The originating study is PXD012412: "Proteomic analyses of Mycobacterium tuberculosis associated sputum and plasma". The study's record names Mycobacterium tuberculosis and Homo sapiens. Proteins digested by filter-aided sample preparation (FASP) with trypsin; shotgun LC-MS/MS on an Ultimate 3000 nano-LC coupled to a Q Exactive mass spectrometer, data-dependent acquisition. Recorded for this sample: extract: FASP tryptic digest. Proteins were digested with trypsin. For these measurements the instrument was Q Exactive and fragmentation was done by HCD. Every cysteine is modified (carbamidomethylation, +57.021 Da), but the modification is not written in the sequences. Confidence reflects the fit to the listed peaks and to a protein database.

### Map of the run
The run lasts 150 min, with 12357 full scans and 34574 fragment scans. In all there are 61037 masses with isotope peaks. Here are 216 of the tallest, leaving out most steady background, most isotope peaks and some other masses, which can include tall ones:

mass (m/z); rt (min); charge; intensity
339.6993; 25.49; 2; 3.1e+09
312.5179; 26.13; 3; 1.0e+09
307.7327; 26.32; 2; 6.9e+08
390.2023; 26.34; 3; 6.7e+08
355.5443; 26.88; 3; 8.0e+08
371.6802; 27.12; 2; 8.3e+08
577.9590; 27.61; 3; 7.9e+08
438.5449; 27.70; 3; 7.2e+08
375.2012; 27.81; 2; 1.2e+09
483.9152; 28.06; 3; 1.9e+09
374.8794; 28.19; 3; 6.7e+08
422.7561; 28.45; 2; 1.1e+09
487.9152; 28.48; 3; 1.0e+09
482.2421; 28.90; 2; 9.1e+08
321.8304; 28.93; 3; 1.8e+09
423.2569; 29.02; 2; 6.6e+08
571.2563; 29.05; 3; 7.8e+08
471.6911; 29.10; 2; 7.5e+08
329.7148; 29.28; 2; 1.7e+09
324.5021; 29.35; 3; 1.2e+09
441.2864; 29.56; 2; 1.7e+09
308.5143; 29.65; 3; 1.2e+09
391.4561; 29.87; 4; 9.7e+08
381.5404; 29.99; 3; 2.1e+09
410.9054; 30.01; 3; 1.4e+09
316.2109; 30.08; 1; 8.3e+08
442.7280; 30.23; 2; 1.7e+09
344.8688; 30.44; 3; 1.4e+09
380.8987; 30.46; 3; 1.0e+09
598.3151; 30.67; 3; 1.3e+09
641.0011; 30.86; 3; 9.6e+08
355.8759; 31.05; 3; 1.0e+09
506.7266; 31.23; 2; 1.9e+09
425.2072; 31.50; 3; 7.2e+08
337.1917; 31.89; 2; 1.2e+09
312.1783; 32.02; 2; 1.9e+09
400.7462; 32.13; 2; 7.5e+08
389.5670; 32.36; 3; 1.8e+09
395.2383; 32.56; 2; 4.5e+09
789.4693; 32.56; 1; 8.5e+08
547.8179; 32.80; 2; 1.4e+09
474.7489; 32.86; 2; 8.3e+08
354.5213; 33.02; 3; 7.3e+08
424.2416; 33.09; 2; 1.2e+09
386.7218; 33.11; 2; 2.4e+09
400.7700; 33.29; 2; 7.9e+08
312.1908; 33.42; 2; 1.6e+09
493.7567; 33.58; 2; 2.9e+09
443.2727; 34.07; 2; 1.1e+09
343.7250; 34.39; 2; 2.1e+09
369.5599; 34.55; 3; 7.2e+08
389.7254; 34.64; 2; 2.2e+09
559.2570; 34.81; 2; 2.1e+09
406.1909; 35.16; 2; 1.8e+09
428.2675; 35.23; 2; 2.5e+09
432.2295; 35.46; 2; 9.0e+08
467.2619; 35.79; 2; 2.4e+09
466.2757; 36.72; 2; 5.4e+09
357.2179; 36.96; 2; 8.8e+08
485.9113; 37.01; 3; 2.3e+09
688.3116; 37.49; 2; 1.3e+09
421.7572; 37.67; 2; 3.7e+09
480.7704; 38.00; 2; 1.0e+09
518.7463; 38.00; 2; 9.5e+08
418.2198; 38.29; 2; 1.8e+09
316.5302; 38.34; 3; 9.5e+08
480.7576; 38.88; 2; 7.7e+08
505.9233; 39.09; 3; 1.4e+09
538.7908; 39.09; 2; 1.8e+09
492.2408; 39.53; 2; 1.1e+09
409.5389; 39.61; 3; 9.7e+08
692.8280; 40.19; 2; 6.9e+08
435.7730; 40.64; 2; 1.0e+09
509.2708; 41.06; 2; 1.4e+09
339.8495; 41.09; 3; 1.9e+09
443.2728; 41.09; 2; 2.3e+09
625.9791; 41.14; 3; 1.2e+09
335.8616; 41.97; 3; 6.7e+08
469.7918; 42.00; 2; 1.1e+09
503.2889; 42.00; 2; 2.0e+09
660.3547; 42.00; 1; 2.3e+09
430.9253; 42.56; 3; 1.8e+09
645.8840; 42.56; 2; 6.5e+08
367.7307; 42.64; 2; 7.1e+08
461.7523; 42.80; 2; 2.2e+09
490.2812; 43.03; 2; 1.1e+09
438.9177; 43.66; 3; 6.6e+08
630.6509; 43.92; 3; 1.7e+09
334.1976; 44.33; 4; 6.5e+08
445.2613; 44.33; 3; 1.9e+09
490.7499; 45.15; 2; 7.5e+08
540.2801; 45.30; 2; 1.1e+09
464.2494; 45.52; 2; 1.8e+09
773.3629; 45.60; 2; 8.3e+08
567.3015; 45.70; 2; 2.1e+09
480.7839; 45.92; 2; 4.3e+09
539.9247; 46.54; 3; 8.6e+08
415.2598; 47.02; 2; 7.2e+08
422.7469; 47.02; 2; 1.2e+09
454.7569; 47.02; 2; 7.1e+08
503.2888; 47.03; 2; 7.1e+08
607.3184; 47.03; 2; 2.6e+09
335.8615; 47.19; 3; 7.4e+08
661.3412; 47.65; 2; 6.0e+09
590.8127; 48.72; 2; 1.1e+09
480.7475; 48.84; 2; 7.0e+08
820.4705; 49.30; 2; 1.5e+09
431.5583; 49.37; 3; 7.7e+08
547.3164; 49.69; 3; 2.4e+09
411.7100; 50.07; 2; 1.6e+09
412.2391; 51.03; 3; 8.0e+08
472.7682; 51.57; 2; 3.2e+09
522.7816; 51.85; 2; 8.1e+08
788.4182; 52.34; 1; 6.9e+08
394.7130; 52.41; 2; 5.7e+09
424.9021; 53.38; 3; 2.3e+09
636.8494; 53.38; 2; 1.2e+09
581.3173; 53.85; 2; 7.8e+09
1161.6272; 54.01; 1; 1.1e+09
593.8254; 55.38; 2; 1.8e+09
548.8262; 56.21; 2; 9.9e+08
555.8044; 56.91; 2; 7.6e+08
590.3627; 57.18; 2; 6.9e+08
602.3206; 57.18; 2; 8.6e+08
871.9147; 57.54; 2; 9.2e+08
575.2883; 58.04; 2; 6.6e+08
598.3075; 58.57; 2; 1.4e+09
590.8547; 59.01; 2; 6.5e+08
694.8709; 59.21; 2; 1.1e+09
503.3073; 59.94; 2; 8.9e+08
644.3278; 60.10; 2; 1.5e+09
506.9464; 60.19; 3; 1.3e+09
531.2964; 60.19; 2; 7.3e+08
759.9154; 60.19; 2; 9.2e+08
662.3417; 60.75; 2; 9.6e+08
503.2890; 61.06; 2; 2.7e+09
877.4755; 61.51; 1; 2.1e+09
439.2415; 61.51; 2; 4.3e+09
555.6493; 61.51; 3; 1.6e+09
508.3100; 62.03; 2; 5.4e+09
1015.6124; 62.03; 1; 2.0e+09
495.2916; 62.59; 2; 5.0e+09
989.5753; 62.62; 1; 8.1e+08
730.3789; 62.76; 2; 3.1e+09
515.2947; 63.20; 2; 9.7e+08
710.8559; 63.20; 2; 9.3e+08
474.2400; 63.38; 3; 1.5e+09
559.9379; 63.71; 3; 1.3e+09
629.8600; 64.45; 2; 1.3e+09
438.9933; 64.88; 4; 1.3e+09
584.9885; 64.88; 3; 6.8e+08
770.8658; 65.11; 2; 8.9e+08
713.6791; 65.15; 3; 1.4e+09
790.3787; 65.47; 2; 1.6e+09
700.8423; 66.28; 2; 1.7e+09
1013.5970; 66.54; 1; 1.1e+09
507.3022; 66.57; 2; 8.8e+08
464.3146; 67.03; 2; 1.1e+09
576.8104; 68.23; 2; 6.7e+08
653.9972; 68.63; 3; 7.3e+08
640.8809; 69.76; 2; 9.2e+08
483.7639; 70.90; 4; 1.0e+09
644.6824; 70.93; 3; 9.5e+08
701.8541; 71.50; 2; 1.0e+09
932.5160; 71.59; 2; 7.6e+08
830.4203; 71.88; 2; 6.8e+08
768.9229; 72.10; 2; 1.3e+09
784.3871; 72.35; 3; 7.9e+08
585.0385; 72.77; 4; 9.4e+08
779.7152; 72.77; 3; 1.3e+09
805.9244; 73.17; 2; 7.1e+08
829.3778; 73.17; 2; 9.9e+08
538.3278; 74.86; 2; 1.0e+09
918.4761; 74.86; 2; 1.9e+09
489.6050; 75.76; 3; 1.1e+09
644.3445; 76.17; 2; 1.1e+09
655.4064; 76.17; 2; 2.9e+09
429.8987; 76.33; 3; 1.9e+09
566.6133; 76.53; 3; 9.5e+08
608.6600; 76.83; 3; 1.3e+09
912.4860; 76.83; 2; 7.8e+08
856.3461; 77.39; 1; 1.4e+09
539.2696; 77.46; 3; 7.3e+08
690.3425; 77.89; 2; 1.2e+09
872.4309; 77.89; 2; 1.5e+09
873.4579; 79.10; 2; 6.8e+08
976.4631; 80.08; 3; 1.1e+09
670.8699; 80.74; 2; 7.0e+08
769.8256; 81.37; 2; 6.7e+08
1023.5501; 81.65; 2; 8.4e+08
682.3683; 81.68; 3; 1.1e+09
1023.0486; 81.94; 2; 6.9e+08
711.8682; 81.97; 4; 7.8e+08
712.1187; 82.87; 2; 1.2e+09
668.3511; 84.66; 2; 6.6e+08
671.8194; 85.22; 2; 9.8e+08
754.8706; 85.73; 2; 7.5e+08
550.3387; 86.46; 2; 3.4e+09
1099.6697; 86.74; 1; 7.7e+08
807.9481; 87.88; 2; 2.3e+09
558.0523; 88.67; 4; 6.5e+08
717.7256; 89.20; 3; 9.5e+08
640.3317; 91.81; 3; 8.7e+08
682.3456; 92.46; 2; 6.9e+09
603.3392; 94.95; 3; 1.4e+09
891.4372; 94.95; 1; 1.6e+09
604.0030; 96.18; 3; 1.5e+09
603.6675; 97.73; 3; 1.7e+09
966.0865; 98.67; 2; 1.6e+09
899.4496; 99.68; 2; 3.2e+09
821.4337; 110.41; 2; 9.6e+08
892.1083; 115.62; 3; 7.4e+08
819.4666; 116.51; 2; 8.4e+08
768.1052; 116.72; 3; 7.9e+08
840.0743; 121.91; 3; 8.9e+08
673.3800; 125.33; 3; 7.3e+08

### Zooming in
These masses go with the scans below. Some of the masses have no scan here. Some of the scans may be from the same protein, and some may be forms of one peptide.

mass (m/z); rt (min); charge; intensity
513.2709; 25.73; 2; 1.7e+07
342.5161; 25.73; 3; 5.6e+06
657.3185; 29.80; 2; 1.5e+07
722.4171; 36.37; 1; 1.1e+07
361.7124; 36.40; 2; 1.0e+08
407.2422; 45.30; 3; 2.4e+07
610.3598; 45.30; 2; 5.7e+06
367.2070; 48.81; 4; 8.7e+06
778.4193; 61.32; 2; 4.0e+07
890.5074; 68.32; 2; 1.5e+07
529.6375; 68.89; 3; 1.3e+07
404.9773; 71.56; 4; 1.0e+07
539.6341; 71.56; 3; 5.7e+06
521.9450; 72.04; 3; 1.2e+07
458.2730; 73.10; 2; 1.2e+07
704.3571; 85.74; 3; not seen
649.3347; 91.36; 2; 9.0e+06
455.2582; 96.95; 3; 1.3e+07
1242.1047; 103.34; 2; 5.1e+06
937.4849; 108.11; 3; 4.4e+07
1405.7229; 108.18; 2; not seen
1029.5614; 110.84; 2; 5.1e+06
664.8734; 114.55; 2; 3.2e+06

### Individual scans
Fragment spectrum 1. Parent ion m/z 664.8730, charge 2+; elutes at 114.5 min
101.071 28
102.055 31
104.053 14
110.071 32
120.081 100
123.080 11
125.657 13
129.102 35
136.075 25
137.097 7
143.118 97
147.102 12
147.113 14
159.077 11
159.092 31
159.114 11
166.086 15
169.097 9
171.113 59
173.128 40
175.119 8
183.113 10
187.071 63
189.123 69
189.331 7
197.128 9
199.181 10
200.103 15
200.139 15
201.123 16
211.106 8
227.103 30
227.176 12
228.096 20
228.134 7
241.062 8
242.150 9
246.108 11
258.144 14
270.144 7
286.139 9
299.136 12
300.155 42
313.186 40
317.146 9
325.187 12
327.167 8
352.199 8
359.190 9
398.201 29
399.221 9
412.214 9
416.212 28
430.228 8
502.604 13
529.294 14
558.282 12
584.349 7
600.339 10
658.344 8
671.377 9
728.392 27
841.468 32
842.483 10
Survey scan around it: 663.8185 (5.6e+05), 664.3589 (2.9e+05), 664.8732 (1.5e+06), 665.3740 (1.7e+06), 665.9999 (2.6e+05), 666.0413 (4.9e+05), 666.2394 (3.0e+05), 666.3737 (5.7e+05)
Top hit: AVSSAIAQLLGEVA [99%]
From: Talin-1 (TLN1, Q9Y490)
What each peak is: 143.118 -> a2 | 189.123 -> y2 | 171.113 -> b2 | 300.155 -> y3-H2O | 313.186 -> int IAQ | 841.468 -> b9 | 102.055 -> E immonium | 398.201 -> b5-H2O | 416.212 -> b5 | 101.071 -> Q immonium | 728.392 -> b8 | 228.096 -> int SSA-H2O | 258.144 -> b3 | 529.294 -> b6 | 246.108 -> int SSA | 600.339 -> b7 | 286.139 -> int GEV | 359.190 -> int SSAI | 399.221 -> int LGEV | 327.167 -> b4-H2O

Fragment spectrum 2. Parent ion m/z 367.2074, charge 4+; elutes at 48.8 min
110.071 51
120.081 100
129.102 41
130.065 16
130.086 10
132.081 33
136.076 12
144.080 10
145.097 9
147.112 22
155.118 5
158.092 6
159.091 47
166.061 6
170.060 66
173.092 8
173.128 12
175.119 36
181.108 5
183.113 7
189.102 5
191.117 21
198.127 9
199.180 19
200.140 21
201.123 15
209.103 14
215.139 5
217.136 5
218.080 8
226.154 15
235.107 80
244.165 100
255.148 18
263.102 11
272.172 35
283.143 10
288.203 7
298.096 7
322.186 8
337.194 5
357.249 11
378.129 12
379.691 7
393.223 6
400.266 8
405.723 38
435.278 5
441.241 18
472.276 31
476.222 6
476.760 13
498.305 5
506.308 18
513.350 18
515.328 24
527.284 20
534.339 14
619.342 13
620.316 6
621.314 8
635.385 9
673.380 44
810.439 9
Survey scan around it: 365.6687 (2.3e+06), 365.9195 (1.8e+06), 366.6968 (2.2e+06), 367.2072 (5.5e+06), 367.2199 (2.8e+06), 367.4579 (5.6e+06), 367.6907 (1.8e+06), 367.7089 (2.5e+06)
Top hit: WLLTAAHCLKPR [99%]
From: Kallikrein-11 (KLK11, Q9UBX7)
What each peak is: 110.071 -> H immonium | 159.091 -> W immonium | 673.380 -> y5 | 405.723 -> y6²⁺ | 175.119 -> y1 | 272.172 -> y2 | 527.284 -> y9²⁺ | 255.148 -> y2-NH3 | 441.241 -> y7²⁺ | 513.350 -> y4 | 476.760 -> y8²⁺ | 810.439 -> y6 | 400.266 -> y3 | 158.092 -> y1-NH3 | 337.194 -> y5²⁺

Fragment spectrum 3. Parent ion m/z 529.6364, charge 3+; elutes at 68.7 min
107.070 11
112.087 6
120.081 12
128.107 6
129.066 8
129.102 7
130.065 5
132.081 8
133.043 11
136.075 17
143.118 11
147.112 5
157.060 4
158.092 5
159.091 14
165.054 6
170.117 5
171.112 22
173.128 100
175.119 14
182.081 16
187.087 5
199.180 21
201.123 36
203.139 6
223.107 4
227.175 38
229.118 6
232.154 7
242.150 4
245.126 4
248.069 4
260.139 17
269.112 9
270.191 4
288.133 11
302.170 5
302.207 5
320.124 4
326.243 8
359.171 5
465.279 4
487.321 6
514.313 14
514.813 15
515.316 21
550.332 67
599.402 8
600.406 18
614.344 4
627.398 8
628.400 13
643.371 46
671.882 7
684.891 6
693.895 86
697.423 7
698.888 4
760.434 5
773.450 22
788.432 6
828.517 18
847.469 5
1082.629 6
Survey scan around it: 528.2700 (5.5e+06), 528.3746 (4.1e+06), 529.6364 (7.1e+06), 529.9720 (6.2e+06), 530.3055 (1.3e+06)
Top hit: SITWAVRPLTLSSR [99%]
From: Kallikrein-11 (KLK11, Q9UBX7)
What each peak is: 173.128 -> a2 | 693.895 -> y12²⁺ | 550.332 -> y10²⁺ | 643.371 -> y11²⁺ | 201.123 -> b2 | 773.450 -> y7 | 171.112 -> int AV | 260.139 -> int TW-CO | 514.813 -> y9²⁺ | 175.119 -> y1 | 159.091 -> W immonium | 143.118 -> int AV-CO | 288.133 -> int TW | 1082.629 -> y10-NH3 | 684.891 -> y12-H2O²⁺ | 112.087 -> R-NH3 immonium | 359.171 -> int TWA | 302.170 -> b3 | 158.092 -> y1-NH3 | 465.279 -> y8²⁺ | 245.126 -> y2-NH3

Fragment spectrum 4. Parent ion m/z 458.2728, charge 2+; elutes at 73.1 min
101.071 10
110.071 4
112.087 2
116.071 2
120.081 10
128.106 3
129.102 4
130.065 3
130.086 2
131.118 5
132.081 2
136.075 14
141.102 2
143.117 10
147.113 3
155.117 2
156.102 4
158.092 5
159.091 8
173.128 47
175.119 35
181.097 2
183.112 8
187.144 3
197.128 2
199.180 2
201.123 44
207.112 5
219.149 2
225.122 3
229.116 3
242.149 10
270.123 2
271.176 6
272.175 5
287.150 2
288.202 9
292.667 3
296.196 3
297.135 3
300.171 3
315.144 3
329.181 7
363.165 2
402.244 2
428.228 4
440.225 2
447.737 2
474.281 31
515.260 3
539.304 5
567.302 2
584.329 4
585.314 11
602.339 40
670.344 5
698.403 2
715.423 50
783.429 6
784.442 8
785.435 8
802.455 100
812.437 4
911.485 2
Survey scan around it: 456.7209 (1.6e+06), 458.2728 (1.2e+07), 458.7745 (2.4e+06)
Top hit: ISLQWLR [99%]
From: Dipeptidyl peptidase 4 (DPP4, P27487)
What each peak is: 802.455 -> y6 | 715.423 -> y5 | 173.128 -> a2 | 201.123 -> b2 | 602.339 -> y4 | 175.119 -> y1 | 474.281 -> y3 | 585.314 -> y4-NH3 | 242.149 -> int LQ | 101.071 -> Q immonium | 288.202 -> y2 | 159.091 -> W immonium | 784.442 -> y6-H2O | 785.435 -> y6-NH3 | 183.112 -> b2-H2O | 329.181 -> int SLQ | 271.176 -> y2-NH3 | 158.092 -> y1-NH3 | 272.175 -> int WL-CO | 584.329 -> y4-H2O | 428.228 -> int LQW | 296.196 -> b3-H2O | 515.260 -> int SLQW | 315.144 -> int QW | 300.171 -> int WL | 287.150 -> int QW-CO | 112.087 -> R-NH3 immonium | 698.403 -> y5-NH3

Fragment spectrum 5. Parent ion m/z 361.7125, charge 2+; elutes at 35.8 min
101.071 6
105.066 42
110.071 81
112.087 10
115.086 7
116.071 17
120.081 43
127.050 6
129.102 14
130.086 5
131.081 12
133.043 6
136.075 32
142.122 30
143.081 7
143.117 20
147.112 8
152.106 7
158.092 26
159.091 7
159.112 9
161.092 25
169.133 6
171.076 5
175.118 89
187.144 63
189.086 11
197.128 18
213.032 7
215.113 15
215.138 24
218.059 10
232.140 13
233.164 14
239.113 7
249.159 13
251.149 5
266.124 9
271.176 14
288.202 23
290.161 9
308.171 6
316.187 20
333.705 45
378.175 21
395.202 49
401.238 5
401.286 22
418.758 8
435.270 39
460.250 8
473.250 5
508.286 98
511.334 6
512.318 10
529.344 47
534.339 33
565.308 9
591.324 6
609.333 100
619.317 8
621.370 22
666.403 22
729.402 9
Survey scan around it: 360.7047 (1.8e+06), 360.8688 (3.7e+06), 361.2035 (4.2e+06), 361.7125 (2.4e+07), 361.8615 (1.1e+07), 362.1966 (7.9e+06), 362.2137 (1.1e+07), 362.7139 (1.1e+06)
Top hit: LHGVTPV [95%]
From: Kinesin-like protein KIF27 (KIF27, Q86VH2)
What each peak is: 609.333 -> y6 | 508.286 -> b5 | 110.071 -> H immonium | 395.202 -> int HGVT | 215.138 -> y2 | 316.187 -> y3 | 197.128 -> y2-H2O | 290.161 -> b3-H2O | 308.171 -> b3 | 591.324 -> y6-H2O | 251.149 -> b2

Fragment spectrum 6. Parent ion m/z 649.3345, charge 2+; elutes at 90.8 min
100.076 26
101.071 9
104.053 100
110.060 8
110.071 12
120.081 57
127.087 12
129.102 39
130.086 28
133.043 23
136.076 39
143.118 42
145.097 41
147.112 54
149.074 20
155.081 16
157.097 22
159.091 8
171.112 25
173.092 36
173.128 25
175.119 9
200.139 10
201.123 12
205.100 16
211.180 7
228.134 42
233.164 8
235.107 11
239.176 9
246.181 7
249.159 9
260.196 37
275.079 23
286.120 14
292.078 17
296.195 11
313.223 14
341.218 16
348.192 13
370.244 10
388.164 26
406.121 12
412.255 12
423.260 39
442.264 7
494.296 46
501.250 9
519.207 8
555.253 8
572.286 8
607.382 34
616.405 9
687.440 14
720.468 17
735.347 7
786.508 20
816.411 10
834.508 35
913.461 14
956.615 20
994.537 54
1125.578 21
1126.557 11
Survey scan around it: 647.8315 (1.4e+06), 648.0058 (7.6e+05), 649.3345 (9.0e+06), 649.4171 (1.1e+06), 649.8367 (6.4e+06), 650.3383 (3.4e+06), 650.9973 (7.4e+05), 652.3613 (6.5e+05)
Top hit: ATMCNLLAYLK [99%]
From: Interferon-induced protein with tetratricopeptide repeats 2 (IFIT2, P09913)
What each peak is: 104.053 -> M immonium | 147.112 -> y1 | 994.537 -> y8 | 494.296 -> y4 | 228.134 -> int NL | 145.097 -> a2 | 129.102 -> y1-H2O | 423.260 -> y3 | 136.076 -> Y immonium | 260.196 -> y2 | 173.092 -> b2 | 834.508 -> y7 | 607.382 -> y5 | 130.086 -> y1-NH3 | 388.164 -> int CNL | 275.079 -> int CN | 133.043 -> C(cam) immonium | 1125.578 -> y9 | 292.078 -> int MC | 720.468 -> y6 | 341.218 -> int NLL | 155.081 -> b2-H2O | 286.120 -> b3-H2O | 348.192 -> int LAY | 412.255 -> int NLLA | 406.121 -> int MCN | 235.107 -> int AY | 200.139 -> int NL-CO | 501.250 -> int CNLL | 519.207 -> int MCNL

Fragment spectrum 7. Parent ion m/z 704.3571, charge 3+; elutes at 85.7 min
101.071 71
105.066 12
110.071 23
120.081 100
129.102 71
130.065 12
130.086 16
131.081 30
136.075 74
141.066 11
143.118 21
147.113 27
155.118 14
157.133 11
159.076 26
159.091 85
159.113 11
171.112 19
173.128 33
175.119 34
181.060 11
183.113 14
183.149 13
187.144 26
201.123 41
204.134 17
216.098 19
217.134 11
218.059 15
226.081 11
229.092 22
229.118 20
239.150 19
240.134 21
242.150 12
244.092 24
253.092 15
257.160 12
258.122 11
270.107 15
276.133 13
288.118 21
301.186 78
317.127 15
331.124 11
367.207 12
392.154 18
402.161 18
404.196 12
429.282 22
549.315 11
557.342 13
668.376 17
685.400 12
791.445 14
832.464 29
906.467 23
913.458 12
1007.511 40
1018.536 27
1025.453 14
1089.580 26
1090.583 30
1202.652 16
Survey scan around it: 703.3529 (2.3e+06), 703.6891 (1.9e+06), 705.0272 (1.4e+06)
Top hit: ASQDINSYLTWFQQKPGK [99%]
What each peak is: 120.081 -> F immonium | 159.091 -> W immonium | 301.186 -> y3 | 136.075 -> Y immonium | 101.071 -> Q immonium | 129.102 -> y1-H2O | 131.081 -> a2 | 832.464 -> y7 | 147.113 -> y1 | 1018.536 -> y8 | 159.076 -> b2 | 429.282 -> y4 | 402.161 -> b4 | 204.134 -> y2 | 668.376 -> y6-NH3 | 130.086 -> y1-NH3 | 270.107 -> b3-NH3 | 557.342 -> y5 | 685.400 -> y6 | 331.124 -> int SQD | 141.066 -> b2-H2O

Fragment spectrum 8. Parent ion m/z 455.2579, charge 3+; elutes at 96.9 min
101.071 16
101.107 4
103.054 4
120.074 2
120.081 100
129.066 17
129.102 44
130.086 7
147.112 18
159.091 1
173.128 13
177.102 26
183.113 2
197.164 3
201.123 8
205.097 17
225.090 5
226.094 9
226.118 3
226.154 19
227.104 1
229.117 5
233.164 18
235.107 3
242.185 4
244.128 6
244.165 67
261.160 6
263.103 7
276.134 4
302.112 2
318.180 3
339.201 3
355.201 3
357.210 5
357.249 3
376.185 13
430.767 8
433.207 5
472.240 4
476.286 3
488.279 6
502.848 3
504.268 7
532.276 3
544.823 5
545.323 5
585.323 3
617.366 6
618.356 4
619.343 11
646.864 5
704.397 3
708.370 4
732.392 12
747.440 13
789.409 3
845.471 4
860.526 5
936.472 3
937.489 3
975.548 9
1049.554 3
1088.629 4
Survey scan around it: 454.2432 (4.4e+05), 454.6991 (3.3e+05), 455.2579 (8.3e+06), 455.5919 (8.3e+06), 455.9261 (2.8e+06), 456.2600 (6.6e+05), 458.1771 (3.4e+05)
Top hit: AGFLDLKDFLPK [99%]
From: Talin-1 (TLN1, Q9Y490)
What each peak is: 120.081 -> F immonium | 244.165 -> y2 | 129.102 -> y1-H2O | 177.102 -> int GF-CO | 226.154 -> y2-H2O | 233.164 -> int FL-CO | 147.112 -> y1 | 129.066 -> b2 | 205.097 -> int GF | 101.071 -> a2 | 747.440 -> y6 | 376.185 -> int FLD | 619.343 -> y5 | 975.548 -> y8 | 201.123 -> int LD-CO | 430.767 -> y7²⁺ | 130.086 -> y1-NH3 | 504.268 -> b9²⁺ | 263.103 -> int DF | 244.128 -> int KD | 488.279 -> y8²⁺ | 261.160 -> int FL | 229.117 -> int LD | 545.323 -> y9²⁺ iso1 | 544.823 -> y9²⁺ | 357.210 -> int DLK | 860.526 -> y7 | 646.864 -> y11²⁺ | 433.207 -> int GFLD | 472.240 -> int DLKD | 276.134 -> b3 | 618.356 -> y10²⁺ | 1088.629 -> y9 | 101.107 -> K immonium | 242.185 -> int LK | 318.180 -> int GFL | 235.107 -> int DF-CO | 357.249 -> y3

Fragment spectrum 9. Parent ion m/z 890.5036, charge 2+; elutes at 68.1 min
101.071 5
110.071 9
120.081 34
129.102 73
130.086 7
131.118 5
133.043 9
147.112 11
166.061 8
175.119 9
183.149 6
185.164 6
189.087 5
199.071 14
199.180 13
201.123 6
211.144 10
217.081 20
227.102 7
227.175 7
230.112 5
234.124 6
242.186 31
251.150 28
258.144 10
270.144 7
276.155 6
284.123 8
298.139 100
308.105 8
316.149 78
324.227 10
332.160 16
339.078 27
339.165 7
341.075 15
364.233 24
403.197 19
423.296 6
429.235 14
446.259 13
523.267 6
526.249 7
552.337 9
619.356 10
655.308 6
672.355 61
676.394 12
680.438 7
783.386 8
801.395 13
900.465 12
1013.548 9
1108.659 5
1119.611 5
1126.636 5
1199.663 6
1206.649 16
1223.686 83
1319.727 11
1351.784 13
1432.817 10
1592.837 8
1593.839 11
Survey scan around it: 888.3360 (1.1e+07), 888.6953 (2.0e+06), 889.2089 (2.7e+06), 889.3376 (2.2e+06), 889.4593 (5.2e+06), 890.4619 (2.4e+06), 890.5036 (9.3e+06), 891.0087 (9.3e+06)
Top hit: DTVIKPLLVEPEGLEK [99%]
From: Alpha-2-macroglobulin (A2M, P01023)
What each peak is: 298.139 -> b3-H2O | 1223.686 -> y11 | 316.149 -> b3 | 129.102 -> y1-H2O | 672.355 -> y6 | 242.186 -> int IK | 217.081 -> b2 | 1206.649 -> y11-NH3 | 429.235 -> b4 | 199.071 -> b2-H2O | 801.395 -> y7 | 1351.784 -> y12 | 446.259 -> y4 | 199.180 -> int LL-CO | 676.394 -> y12²⁺ | 900.465 -> y8 | 147.112 -> y1 | 324.227 -> int PLL | 211.144 -> int PL | 258.144 -> y2-H2O | 552.337 -> int PLLVE | 1013.548 -> y9 | 284.123 -> int PEG | 783.386 -> y7-H2O | 526.249 -> int PEGLE | 227.102 -> int EP | 130.086 -> y1-NH3 | 227.175 -> int LL | 201.123 -> int TV | 276.155 -> y2 | 183.149 -> int PL-CO | 423.296 -> int PLLV | 1126.636 -> y10 | 189.087 -> a2 | 1108.659 -> b10

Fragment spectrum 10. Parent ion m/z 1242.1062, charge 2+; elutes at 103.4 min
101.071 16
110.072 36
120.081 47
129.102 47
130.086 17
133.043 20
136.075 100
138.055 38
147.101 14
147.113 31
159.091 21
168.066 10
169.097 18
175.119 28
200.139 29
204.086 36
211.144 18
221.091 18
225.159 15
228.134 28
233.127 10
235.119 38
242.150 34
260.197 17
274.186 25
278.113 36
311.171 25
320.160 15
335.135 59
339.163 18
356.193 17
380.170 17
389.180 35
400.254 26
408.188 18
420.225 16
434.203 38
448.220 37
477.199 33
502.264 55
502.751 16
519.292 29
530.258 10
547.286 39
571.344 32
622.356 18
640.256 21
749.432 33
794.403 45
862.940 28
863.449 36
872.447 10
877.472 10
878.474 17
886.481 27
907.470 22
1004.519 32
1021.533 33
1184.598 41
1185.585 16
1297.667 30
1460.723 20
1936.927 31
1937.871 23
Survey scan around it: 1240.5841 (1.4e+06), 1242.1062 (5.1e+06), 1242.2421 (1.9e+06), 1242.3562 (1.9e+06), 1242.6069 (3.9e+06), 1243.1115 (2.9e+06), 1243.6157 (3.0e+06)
Top hit: VGYNLPSYEYLYNLGDQYALK [99%]
From: Dolichyl-diphosphooligosaccharide--protein glycosyltransferase subunit 1 (RPN1, P04843)
What each peak is: 136.075 -> Y immonium | 335.135 -> int GYN | 129.102 -> a2 | 794.403 -> y7 | 1184.598 -> y10 | 547.286 -> b5 | 434.203 -> b4 | 448.220 -> int GYNL | 477.199 -> int PSYE | 1021.533 -> y9 | 1936.927 -> y16 | 147.113 -> y1 | 1297.667 -> y11 | 519.292 -> a5 | 622.356 -> y5 | 130.086 -> y1-NH3 | 260.197 -> y2 | 101.071 -> Q immonium | 320.160 -> b3 | 530.258 -> b5-NH3

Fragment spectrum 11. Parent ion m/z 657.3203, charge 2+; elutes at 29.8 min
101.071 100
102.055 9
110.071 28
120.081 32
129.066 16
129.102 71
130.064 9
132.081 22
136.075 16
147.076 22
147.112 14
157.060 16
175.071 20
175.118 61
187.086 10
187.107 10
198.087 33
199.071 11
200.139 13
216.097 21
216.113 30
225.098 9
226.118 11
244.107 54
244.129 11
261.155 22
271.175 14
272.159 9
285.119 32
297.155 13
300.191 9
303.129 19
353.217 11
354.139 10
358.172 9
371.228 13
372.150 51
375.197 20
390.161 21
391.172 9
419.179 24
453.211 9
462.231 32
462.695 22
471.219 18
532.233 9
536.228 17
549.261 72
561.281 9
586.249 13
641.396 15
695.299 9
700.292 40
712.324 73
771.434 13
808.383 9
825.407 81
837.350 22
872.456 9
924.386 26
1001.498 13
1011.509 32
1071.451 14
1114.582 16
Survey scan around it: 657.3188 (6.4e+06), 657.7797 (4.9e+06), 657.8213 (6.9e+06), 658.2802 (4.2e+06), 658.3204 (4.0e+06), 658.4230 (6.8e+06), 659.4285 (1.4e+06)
Top hit: SSQSVLYSSNNK [99%]
From: Immunoglobulin kappa variable 4-1 (IGKV4-1, P06312)
What each peak is: 101.071 -> Q immonium | 825.407 -> y7 | 712.324 -> y6 | 549.261 -> y5 | 129.102 -> y1-H2O | 372.150 -> b4-H2O | 198.087 -> int SQ-H2O | 462.231 -> y4 | 1011.509 -> y9 | 285.119 -> b3-H2O | 261.155 -> y2 | 147.076 -> a2 | 390.161 -> b4 | 216.097 -> int SQ | 375.197 -> y3 | 175.071 -> b2 | 303.129 -> b3 | 471.219 -> b5-H2O | 157.060 -> b2-H2O | 136.075 -> Y immonium | 147.112 -> y1 | 244.129 -> y2-NH3 | 187.107 -> int SV | 561.281 -> y10-H2O²⁺ | 300.191 -> int SVL | 695.299 -> y6-NH3 | 358.172 -> y3-NH3 | 532.233 -> y5-NH3 | 808.383 -> y7-NH3

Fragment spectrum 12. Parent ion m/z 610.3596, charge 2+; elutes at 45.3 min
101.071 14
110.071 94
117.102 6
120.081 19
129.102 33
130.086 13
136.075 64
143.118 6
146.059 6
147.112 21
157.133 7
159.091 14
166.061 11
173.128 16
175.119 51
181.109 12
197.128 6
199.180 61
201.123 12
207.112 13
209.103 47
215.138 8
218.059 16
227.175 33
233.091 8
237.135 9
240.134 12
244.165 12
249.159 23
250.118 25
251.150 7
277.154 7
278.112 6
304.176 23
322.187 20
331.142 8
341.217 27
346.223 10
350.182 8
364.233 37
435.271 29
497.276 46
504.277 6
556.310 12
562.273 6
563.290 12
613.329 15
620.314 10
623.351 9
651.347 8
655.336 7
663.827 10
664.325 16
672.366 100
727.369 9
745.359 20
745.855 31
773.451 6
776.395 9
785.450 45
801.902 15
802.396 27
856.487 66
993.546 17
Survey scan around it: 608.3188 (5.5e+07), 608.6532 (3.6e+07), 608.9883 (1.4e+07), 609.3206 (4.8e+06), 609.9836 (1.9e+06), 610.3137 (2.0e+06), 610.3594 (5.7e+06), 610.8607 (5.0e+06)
Top hit: LIHALPASLER [99%]
From: fMet-Leu-Phe receptor (FPR1, P21462)
What each peak is: 672.366 -> y6 | 110.071 -> H immonium | 856.487 -> y8 | 199.180 -> a2 | 175.119 -> y1 | 209.103 -> int HA | 497.276 -> y9²⁺ | 785.450 -> y7 | 364.233 -> b3 | 227.175 -> b2 | 435.271 -> b4 | 322.187 -> int IHA | 993.546 -> y9 | 173.128 -> int SL-CO | 201.123 -> int SL | 181.109 -> int HA-CO | 346.223 -> b3-H2O | 251.150 -> int IH | 655.336 -> y6-NH3 | 504.277 -> y4

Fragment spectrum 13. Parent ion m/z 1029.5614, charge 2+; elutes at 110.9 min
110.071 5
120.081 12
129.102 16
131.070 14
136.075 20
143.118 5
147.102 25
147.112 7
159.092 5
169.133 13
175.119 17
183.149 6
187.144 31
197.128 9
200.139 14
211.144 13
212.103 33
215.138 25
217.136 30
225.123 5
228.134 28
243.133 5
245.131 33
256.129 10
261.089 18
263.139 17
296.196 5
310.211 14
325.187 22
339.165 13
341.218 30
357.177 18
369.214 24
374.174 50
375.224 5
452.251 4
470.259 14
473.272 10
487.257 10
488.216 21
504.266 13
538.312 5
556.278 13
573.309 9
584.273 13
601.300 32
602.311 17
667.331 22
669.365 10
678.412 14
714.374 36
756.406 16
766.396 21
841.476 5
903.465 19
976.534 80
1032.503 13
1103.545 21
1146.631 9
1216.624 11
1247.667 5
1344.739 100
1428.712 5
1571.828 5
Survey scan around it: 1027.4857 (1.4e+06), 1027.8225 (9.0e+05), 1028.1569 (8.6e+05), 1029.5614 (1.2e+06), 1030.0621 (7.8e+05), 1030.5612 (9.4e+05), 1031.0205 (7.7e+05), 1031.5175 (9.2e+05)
Top hit: IMELNLPTGIPIVYELDK [99%]
From: Phosphoglycerate mutase 1 (PGAM1, P18669) (or a close relative)
What each peak is: 1344.739 -> y12 | 976.534 -> y8 | 374.174 -> b3 | 245.131 -> b2 | 601.300 -> b5 | 217.136 -> a2 | 341.218 -> int LNL | 228.134 -> int LN | 215.138 -> int EL-CO | 369.214 -> int LPTG | 667.331 -> y5 | 325.187 -> int NLP | 766.396 -> y6 | 488.216 -> int MELN | 136.075 -> Y immonium | 357.177 -> int ELN | 261.089 -> int ME | 263.139 -> int VY | 129.102 -> y1-H2O | 310.211 -> int PIV | 200.139 -> int LN-CO | 470.259 -> int ELNL | 339.165 -> int ELN-H2O | 211.144 -> int LP | 504.266 -> y4 | 584.273 -> b5-NH3 | 473.272 -> int PIVY | 256.129 -> int PTG | 487.257 -> b4 | 573.309 -> a5 | 1146.631 -> y10 | 147.112 -> y1 | 183.149 -> int LP-CO | 375.224 -> y3 | 225.123 -> int EL-H2O | 243.133 -> int EL

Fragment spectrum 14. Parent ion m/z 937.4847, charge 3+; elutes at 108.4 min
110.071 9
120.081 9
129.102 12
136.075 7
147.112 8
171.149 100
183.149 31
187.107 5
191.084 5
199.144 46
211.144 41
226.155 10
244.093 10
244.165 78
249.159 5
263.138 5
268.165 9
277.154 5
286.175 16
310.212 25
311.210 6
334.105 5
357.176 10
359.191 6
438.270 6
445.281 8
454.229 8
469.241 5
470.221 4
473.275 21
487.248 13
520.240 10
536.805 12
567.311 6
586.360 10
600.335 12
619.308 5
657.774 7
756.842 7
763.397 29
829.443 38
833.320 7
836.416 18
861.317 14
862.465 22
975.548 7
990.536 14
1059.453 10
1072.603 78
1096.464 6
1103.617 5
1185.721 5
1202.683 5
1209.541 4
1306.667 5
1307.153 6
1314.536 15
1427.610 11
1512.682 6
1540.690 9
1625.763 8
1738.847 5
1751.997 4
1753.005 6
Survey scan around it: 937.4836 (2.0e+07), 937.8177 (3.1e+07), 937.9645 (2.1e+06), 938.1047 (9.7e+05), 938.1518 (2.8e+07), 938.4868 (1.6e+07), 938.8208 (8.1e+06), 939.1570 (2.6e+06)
Top hit: VVSMDENFHPLNELIPLVYIQDPK [99%]
From: Alpha-2-macroglobulin (A2M, P01023)
What each peak is: 171.149 -> a2 | 244.165 -> y2 | 1072.603 -> y9 | 199.144 -> b2 | 211.144 -> int PL | 183.149 -> int PL-CO | 763.397 -> y6 | 310.212 -> int PLV | 862.465 -> y7 | 473.275 -> int PLVY | 286.175 -> b3 | 487.248 -> y4 | 600.335 -> y5 | 536.805 -> y9²⁺ | 129.102 -> y1-H2O | 586.360 -> int PLVYI | 357.176 -> int LNE | 244.093 -> int EN | 520.240 -> int YIQD | 1059.453 -> b9 | 226.155 -> y2-H2O | 120.081 -> F immonium | 110.071 -> H immonium | 268.165 -> b3-H2O | 147.112 -> y1 | 1625.763 -> b14 | 454.229 -> int PLNE | 756.842 -> b13²⁺ | 975.548 -> y8 | 136.075 -> Y immonium | 1512.682 -> b13 | 567.311 -> int PLNEL | 359.191 -> y3 | 1753.005 -> y15 iso1 | 334.105 -> int SMD | 1738.847 -> b15 | 187.107 -> int VS | 263.138 -> int VY | 469.241 -> y4-H2O | 277.154 -> int YI | 249.159 -> int YI-CO | 470.221 -> y4-NH3 | 1751.997 -> y15

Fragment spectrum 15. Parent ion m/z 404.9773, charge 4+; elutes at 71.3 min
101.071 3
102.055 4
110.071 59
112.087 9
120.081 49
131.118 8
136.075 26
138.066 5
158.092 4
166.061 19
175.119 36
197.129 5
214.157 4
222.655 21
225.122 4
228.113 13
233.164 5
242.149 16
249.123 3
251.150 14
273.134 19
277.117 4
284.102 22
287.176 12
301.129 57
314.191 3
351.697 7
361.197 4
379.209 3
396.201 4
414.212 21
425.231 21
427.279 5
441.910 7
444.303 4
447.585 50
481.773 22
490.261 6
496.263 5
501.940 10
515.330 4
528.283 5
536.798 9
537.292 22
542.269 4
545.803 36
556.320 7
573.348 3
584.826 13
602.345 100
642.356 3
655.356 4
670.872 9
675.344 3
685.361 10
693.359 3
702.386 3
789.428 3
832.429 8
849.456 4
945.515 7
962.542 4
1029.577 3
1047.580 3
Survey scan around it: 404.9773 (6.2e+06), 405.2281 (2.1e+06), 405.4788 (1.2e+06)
Top hit: IYHLQLFEELRR [99%]
From: Pyruvate kinase PKM (PKM, P14618)
What each peak is: 602.345 -> y9²⁺ | 110.071 -> H immonium | 301.129 -> int YH | 447.585 -> y10³⁺ | 120.081 -> F immonium | 175.119 -> y1 | 545.803 -> y8²⁺ | 136.075 -> Y immonium | 537.292 -> y8-NH3²⁺ | 481.773 -> y7²⁺ | 222.655 -> y3²⁺ | 414.212 -> b3 | 425.231 -> y6²⁺ | 273.134 -> int YH-CO | 242.149 -> int LQ | 251.150 -> int HL | 287.176 -> y4²⁺ | 685.361 -> y5-NH3 | 501.940 -> y11³⁺ | 670.872 -> y10²⁺ | 536.798 -> y8-H2O²⁺ | 112.087 -> R-NH3 immonium | 832.429 -> y6-NH3 | 945.515 -> y7-NH3 | 351.697 -> y5²⁺ | 556.320 -> y4-NH3 | 427.279 -> y3-NH3 | 849.456 -> y6 | 277.117 -> int FE | 444.303 -> y3 | 655.356 -> b5 | 396.201 -> b3-H2O | 102.055 -> E immonium | 962.542 -> y7 | 158.092 -> y1-NH3 | 542.269 -> int YHLQ | 249.123 -> int FE-CO | 101.071 -> Q immonium | 314.191 -> y2-NH3 | 379.209 -> int HLQ | 702.386 -> y5 | 573.348 -> y4

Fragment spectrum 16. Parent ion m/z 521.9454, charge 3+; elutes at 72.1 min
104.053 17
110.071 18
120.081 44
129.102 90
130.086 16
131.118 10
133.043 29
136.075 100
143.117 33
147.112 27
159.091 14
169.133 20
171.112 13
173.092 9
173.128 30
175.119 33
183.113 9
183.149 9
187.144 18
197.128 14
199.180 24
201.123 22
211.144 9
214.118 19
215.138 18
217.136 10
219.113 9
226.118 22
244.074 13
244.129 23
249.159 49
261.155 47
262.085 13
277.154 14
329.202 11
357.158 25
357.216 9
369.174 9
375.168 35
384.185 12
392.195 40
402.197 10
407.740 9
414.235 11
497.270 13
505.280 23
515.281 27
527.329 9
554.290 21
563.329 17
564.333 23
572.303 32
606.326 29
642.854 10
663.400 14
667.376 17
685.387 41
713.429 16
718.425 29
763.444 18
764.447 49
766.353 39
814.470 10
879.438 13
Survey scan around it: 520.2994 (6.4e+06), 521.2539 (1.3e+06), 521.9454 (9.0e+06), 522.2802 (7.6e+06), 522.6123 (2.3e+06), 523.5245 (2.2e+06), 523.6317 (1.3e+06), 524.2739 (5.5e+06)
Top hit: GLKDGTILCTLMNK [98%]
From: Calponin-2 (CNN2, Q99439)
What each peak is: 129.102 -> y1-H2O | 261.155 -> y2 | 685.387 -> b7 | 392.195 -> y3 | 766.353 -> y6 | 375.168 -> y3-NH3 | 143.117 -> a2 | 572.303 -> b6 | 133.043 -> C(cam) immonium | 606.326 -> y5 | 147.112 -> y1 | 505.280 -> y4 | 244.129 -> y2-NH3 | 554.290 -> b6-H2O | 667.376 -> b7-H2O | 104.053 -> M immonium | 130.086 -> y1-NH3 | 171.112 -> b2 | 879.438 -> y7 | 414.235 -> b4 | 402.197 -> int KDGT

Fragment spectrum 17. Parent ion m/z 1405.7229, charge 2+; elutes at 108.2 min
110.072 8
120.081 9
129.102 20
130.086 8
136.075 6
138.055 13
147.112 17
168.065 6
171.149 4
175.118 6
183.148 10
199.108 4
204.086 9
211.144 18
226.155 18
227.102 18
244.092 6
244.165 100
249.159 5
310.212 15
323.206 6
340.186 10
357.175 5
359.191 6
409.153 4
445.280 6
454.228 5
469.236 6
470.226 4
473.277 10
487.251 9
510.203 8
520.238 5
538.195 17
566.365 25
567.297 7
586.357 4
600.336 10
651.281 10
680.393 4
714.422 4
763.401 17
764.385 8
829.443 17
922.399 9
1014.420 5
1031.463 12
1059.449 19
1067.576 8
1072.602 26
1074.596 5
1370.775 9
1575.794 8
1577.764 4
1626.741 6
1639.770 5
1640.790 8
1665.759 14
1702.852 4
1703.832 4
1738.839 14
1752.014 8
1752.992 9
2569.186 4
The same neutral mass as scan 14, in a different charge state and at about the same time. Recurring here: scan 14's y1, y2, y3, y4, y5, y6, y9 and y15.
Top hit: VVSMDENFHPLNELIPLVYIQDPK [90%]
From: Alpha-2-macroglobulin (A2M, P01023)
What each peak is: 244.165 -> y2 | 1072.602 -> y9 | 129.102 -> y1-H2O | 1059.449 -> b9 | 211.144 -> int PL | 226.155 -> y2-H2O | 147.112 -> y1 | 763.401 -> y6 | 310.212 -> int PLV | 1738.839 -> b15 | 1031.463 -> a9 | 600.336 -> y5 | 473.277 -> int PLVY | 183.148 -> int PL-CO | 487.251 -> y4 | 922.399 -> b8 | 120.081 -> F immonium | 130.086 -> y1-NH3 | 110.072 -> H immonium | 1752.014 -> y15 | 359.191 -> y3 | 244.092 -> int EN | 469.236 -> y4-H2O | 136.075 -> Y immonium | 357.175 -> int LNE | 454.228 -> int PLNE | 520.238 -> int YIQD | 470.226 -> y4-NH3 | 714.422 -> y12²⁺ | 680.393 -> int PLNELI | 171.149 -> a2 | 586.357 -> int PLVYI

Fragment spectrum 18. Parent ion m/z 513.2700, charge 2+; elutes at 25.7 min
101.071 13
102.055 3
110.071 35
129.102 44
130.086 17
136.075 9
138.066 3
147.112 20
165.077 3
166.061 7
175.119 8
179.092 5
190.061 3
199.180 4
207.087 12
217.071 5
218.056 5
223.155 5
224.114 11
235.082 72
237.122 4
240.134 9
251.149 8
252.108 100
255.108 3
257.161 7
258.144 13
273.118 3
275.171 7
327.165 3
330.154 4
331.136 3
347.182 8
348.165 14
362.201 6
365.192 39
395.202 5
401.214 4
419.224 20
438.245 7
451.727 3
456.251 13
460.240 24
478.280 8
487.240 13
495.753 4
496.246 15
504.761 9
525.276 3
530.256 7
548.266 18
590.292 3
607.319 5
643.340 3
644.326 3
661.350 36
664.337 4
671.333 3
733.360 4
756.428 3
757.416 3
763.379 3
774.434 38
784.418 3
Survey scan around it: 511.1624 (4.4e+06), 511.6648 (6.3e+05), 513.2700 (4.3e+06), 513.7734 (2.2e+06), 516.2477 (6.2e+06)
Top hit: NHLIEGSQK [99%]
From: Secretoglobin family 3A member 1 (SCGB3A1, Q96QR1)
What each peak is: 252.108 -> b2 | 235.082 -> b2-NH3 | 129.102 -> y1-H2O | 365.192 -> b3 | 774.434 -> y7 | 661.350 -> y6 | 110.071 -> H immonium | 147.112 -> y1 | 419.224 -> y4 | 548.266 -> y5 | 130.086 -> y1-NH3 | 348.165 -> b3-NH3 | 258.144 -> y2-NH3 | 101.071 -> Q immonium | 456.251 -> y8²⁺ | 224.114 -> a2 | 504.761 -> p-NH3²⁺ | 251.149 -> int HL | 478.280 -> b4 | 347.182 -> b3-H2O | 530.256 -> y5-H2O | 275.171 -> y2 | 257.161 -> y2-H2O | 362.201 -> y3 | 223.155 -> int HL-CO | 607.319 -> b5 | 733.360 -> b7-H2O | 401.214 -> y4-H2O | 664.337 -> b6 | 255.108 -> int GSQ-H2O | 102.055 -> E immonium | 644.326 -> y6-NH3 | 590.292 -> b5-NH3 | 273.118 -> int GSQ | 643.340 -> y6-H2O | 756.428 -> y7-H2O

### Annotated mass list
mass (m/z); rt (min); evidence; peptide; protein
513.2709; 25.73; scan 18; NHLIEGSQK; SCGB3A1
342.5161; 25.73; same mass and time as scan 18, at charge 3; NHLIEGSQK; SCGB3A1
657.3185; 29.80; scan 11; SSQSVLYSSNNK; IGKV4-1
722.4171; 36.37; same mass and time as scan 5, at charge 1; LHGVTPV; KIF27
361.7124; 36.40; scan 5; LHGVTPV; KIF27
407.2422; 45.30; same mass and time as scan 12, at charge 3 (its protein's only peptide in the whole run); LIHALPASLER; FPR1 (rests on one peptide)
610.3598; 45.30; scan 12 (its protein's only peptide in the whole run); LIHALPASLER; FPR1 (rests on one peptide)
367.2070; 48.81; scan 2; WLLTAAHCLKPR; KLK11
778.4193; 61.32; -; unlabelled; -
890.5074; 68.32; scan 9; DTVIKPLLVEPEGLEK; A2M
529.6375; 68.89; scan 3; SITWAVRPLTLSSR; KLK11
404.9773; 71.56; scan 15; IYHLQLFEELRR; PKM
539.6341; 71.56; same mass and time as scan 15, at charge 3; IYHLQLFEELRR; PKM
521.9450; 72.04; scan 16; GLKDGTILCTLMNK; CNN2
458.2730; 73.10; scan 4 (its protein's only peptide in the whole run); ISLQWLR; DPP4 (rests on one peptide)
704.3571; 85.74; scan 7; ASQDINSYLTWFQQKPGK; -
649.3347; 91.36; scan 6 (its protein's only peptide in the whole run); ATMCNLLAYLK; IFIT2 (rests on one peptide)
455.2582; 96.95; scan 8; AGFLDLKDFLPK; TLN1
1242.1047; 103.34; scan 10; VGYNLPSYEYLYNLGDQYALK; RPN1
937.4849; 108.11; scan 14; VVSMDENFHPLNELIPLVYIQDPK; A2M
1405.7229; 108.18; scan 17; VVSMDENFHPLNELIPLVYIQDPK; A2M
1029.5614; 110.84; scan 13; IMELNLPTGIPIVYELDK; PGAM1 (or a close relative)
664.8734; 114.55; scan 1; AVSSAIAQLLGEVA; TLN1

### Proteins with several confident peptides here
- Scans 1 and 8: 2 peptides of Talin-1 (TLN1, Q9Y490). These scans cover residues 257-268 and 1097-1110 of its 2541 residues.
- Scans 2 and 3: 2 peptides of Kallikrein-11 (KLK11, Q9UBX7). These scans cover residues 88-99 and 153-166 of its 282 residues.
- Scans 9, 14 and 17: 2 peptides of Alpha-2-macroglobulin (A2M, P01023). These scans cover residues 148-171 and 897-912 of its 1474 residues.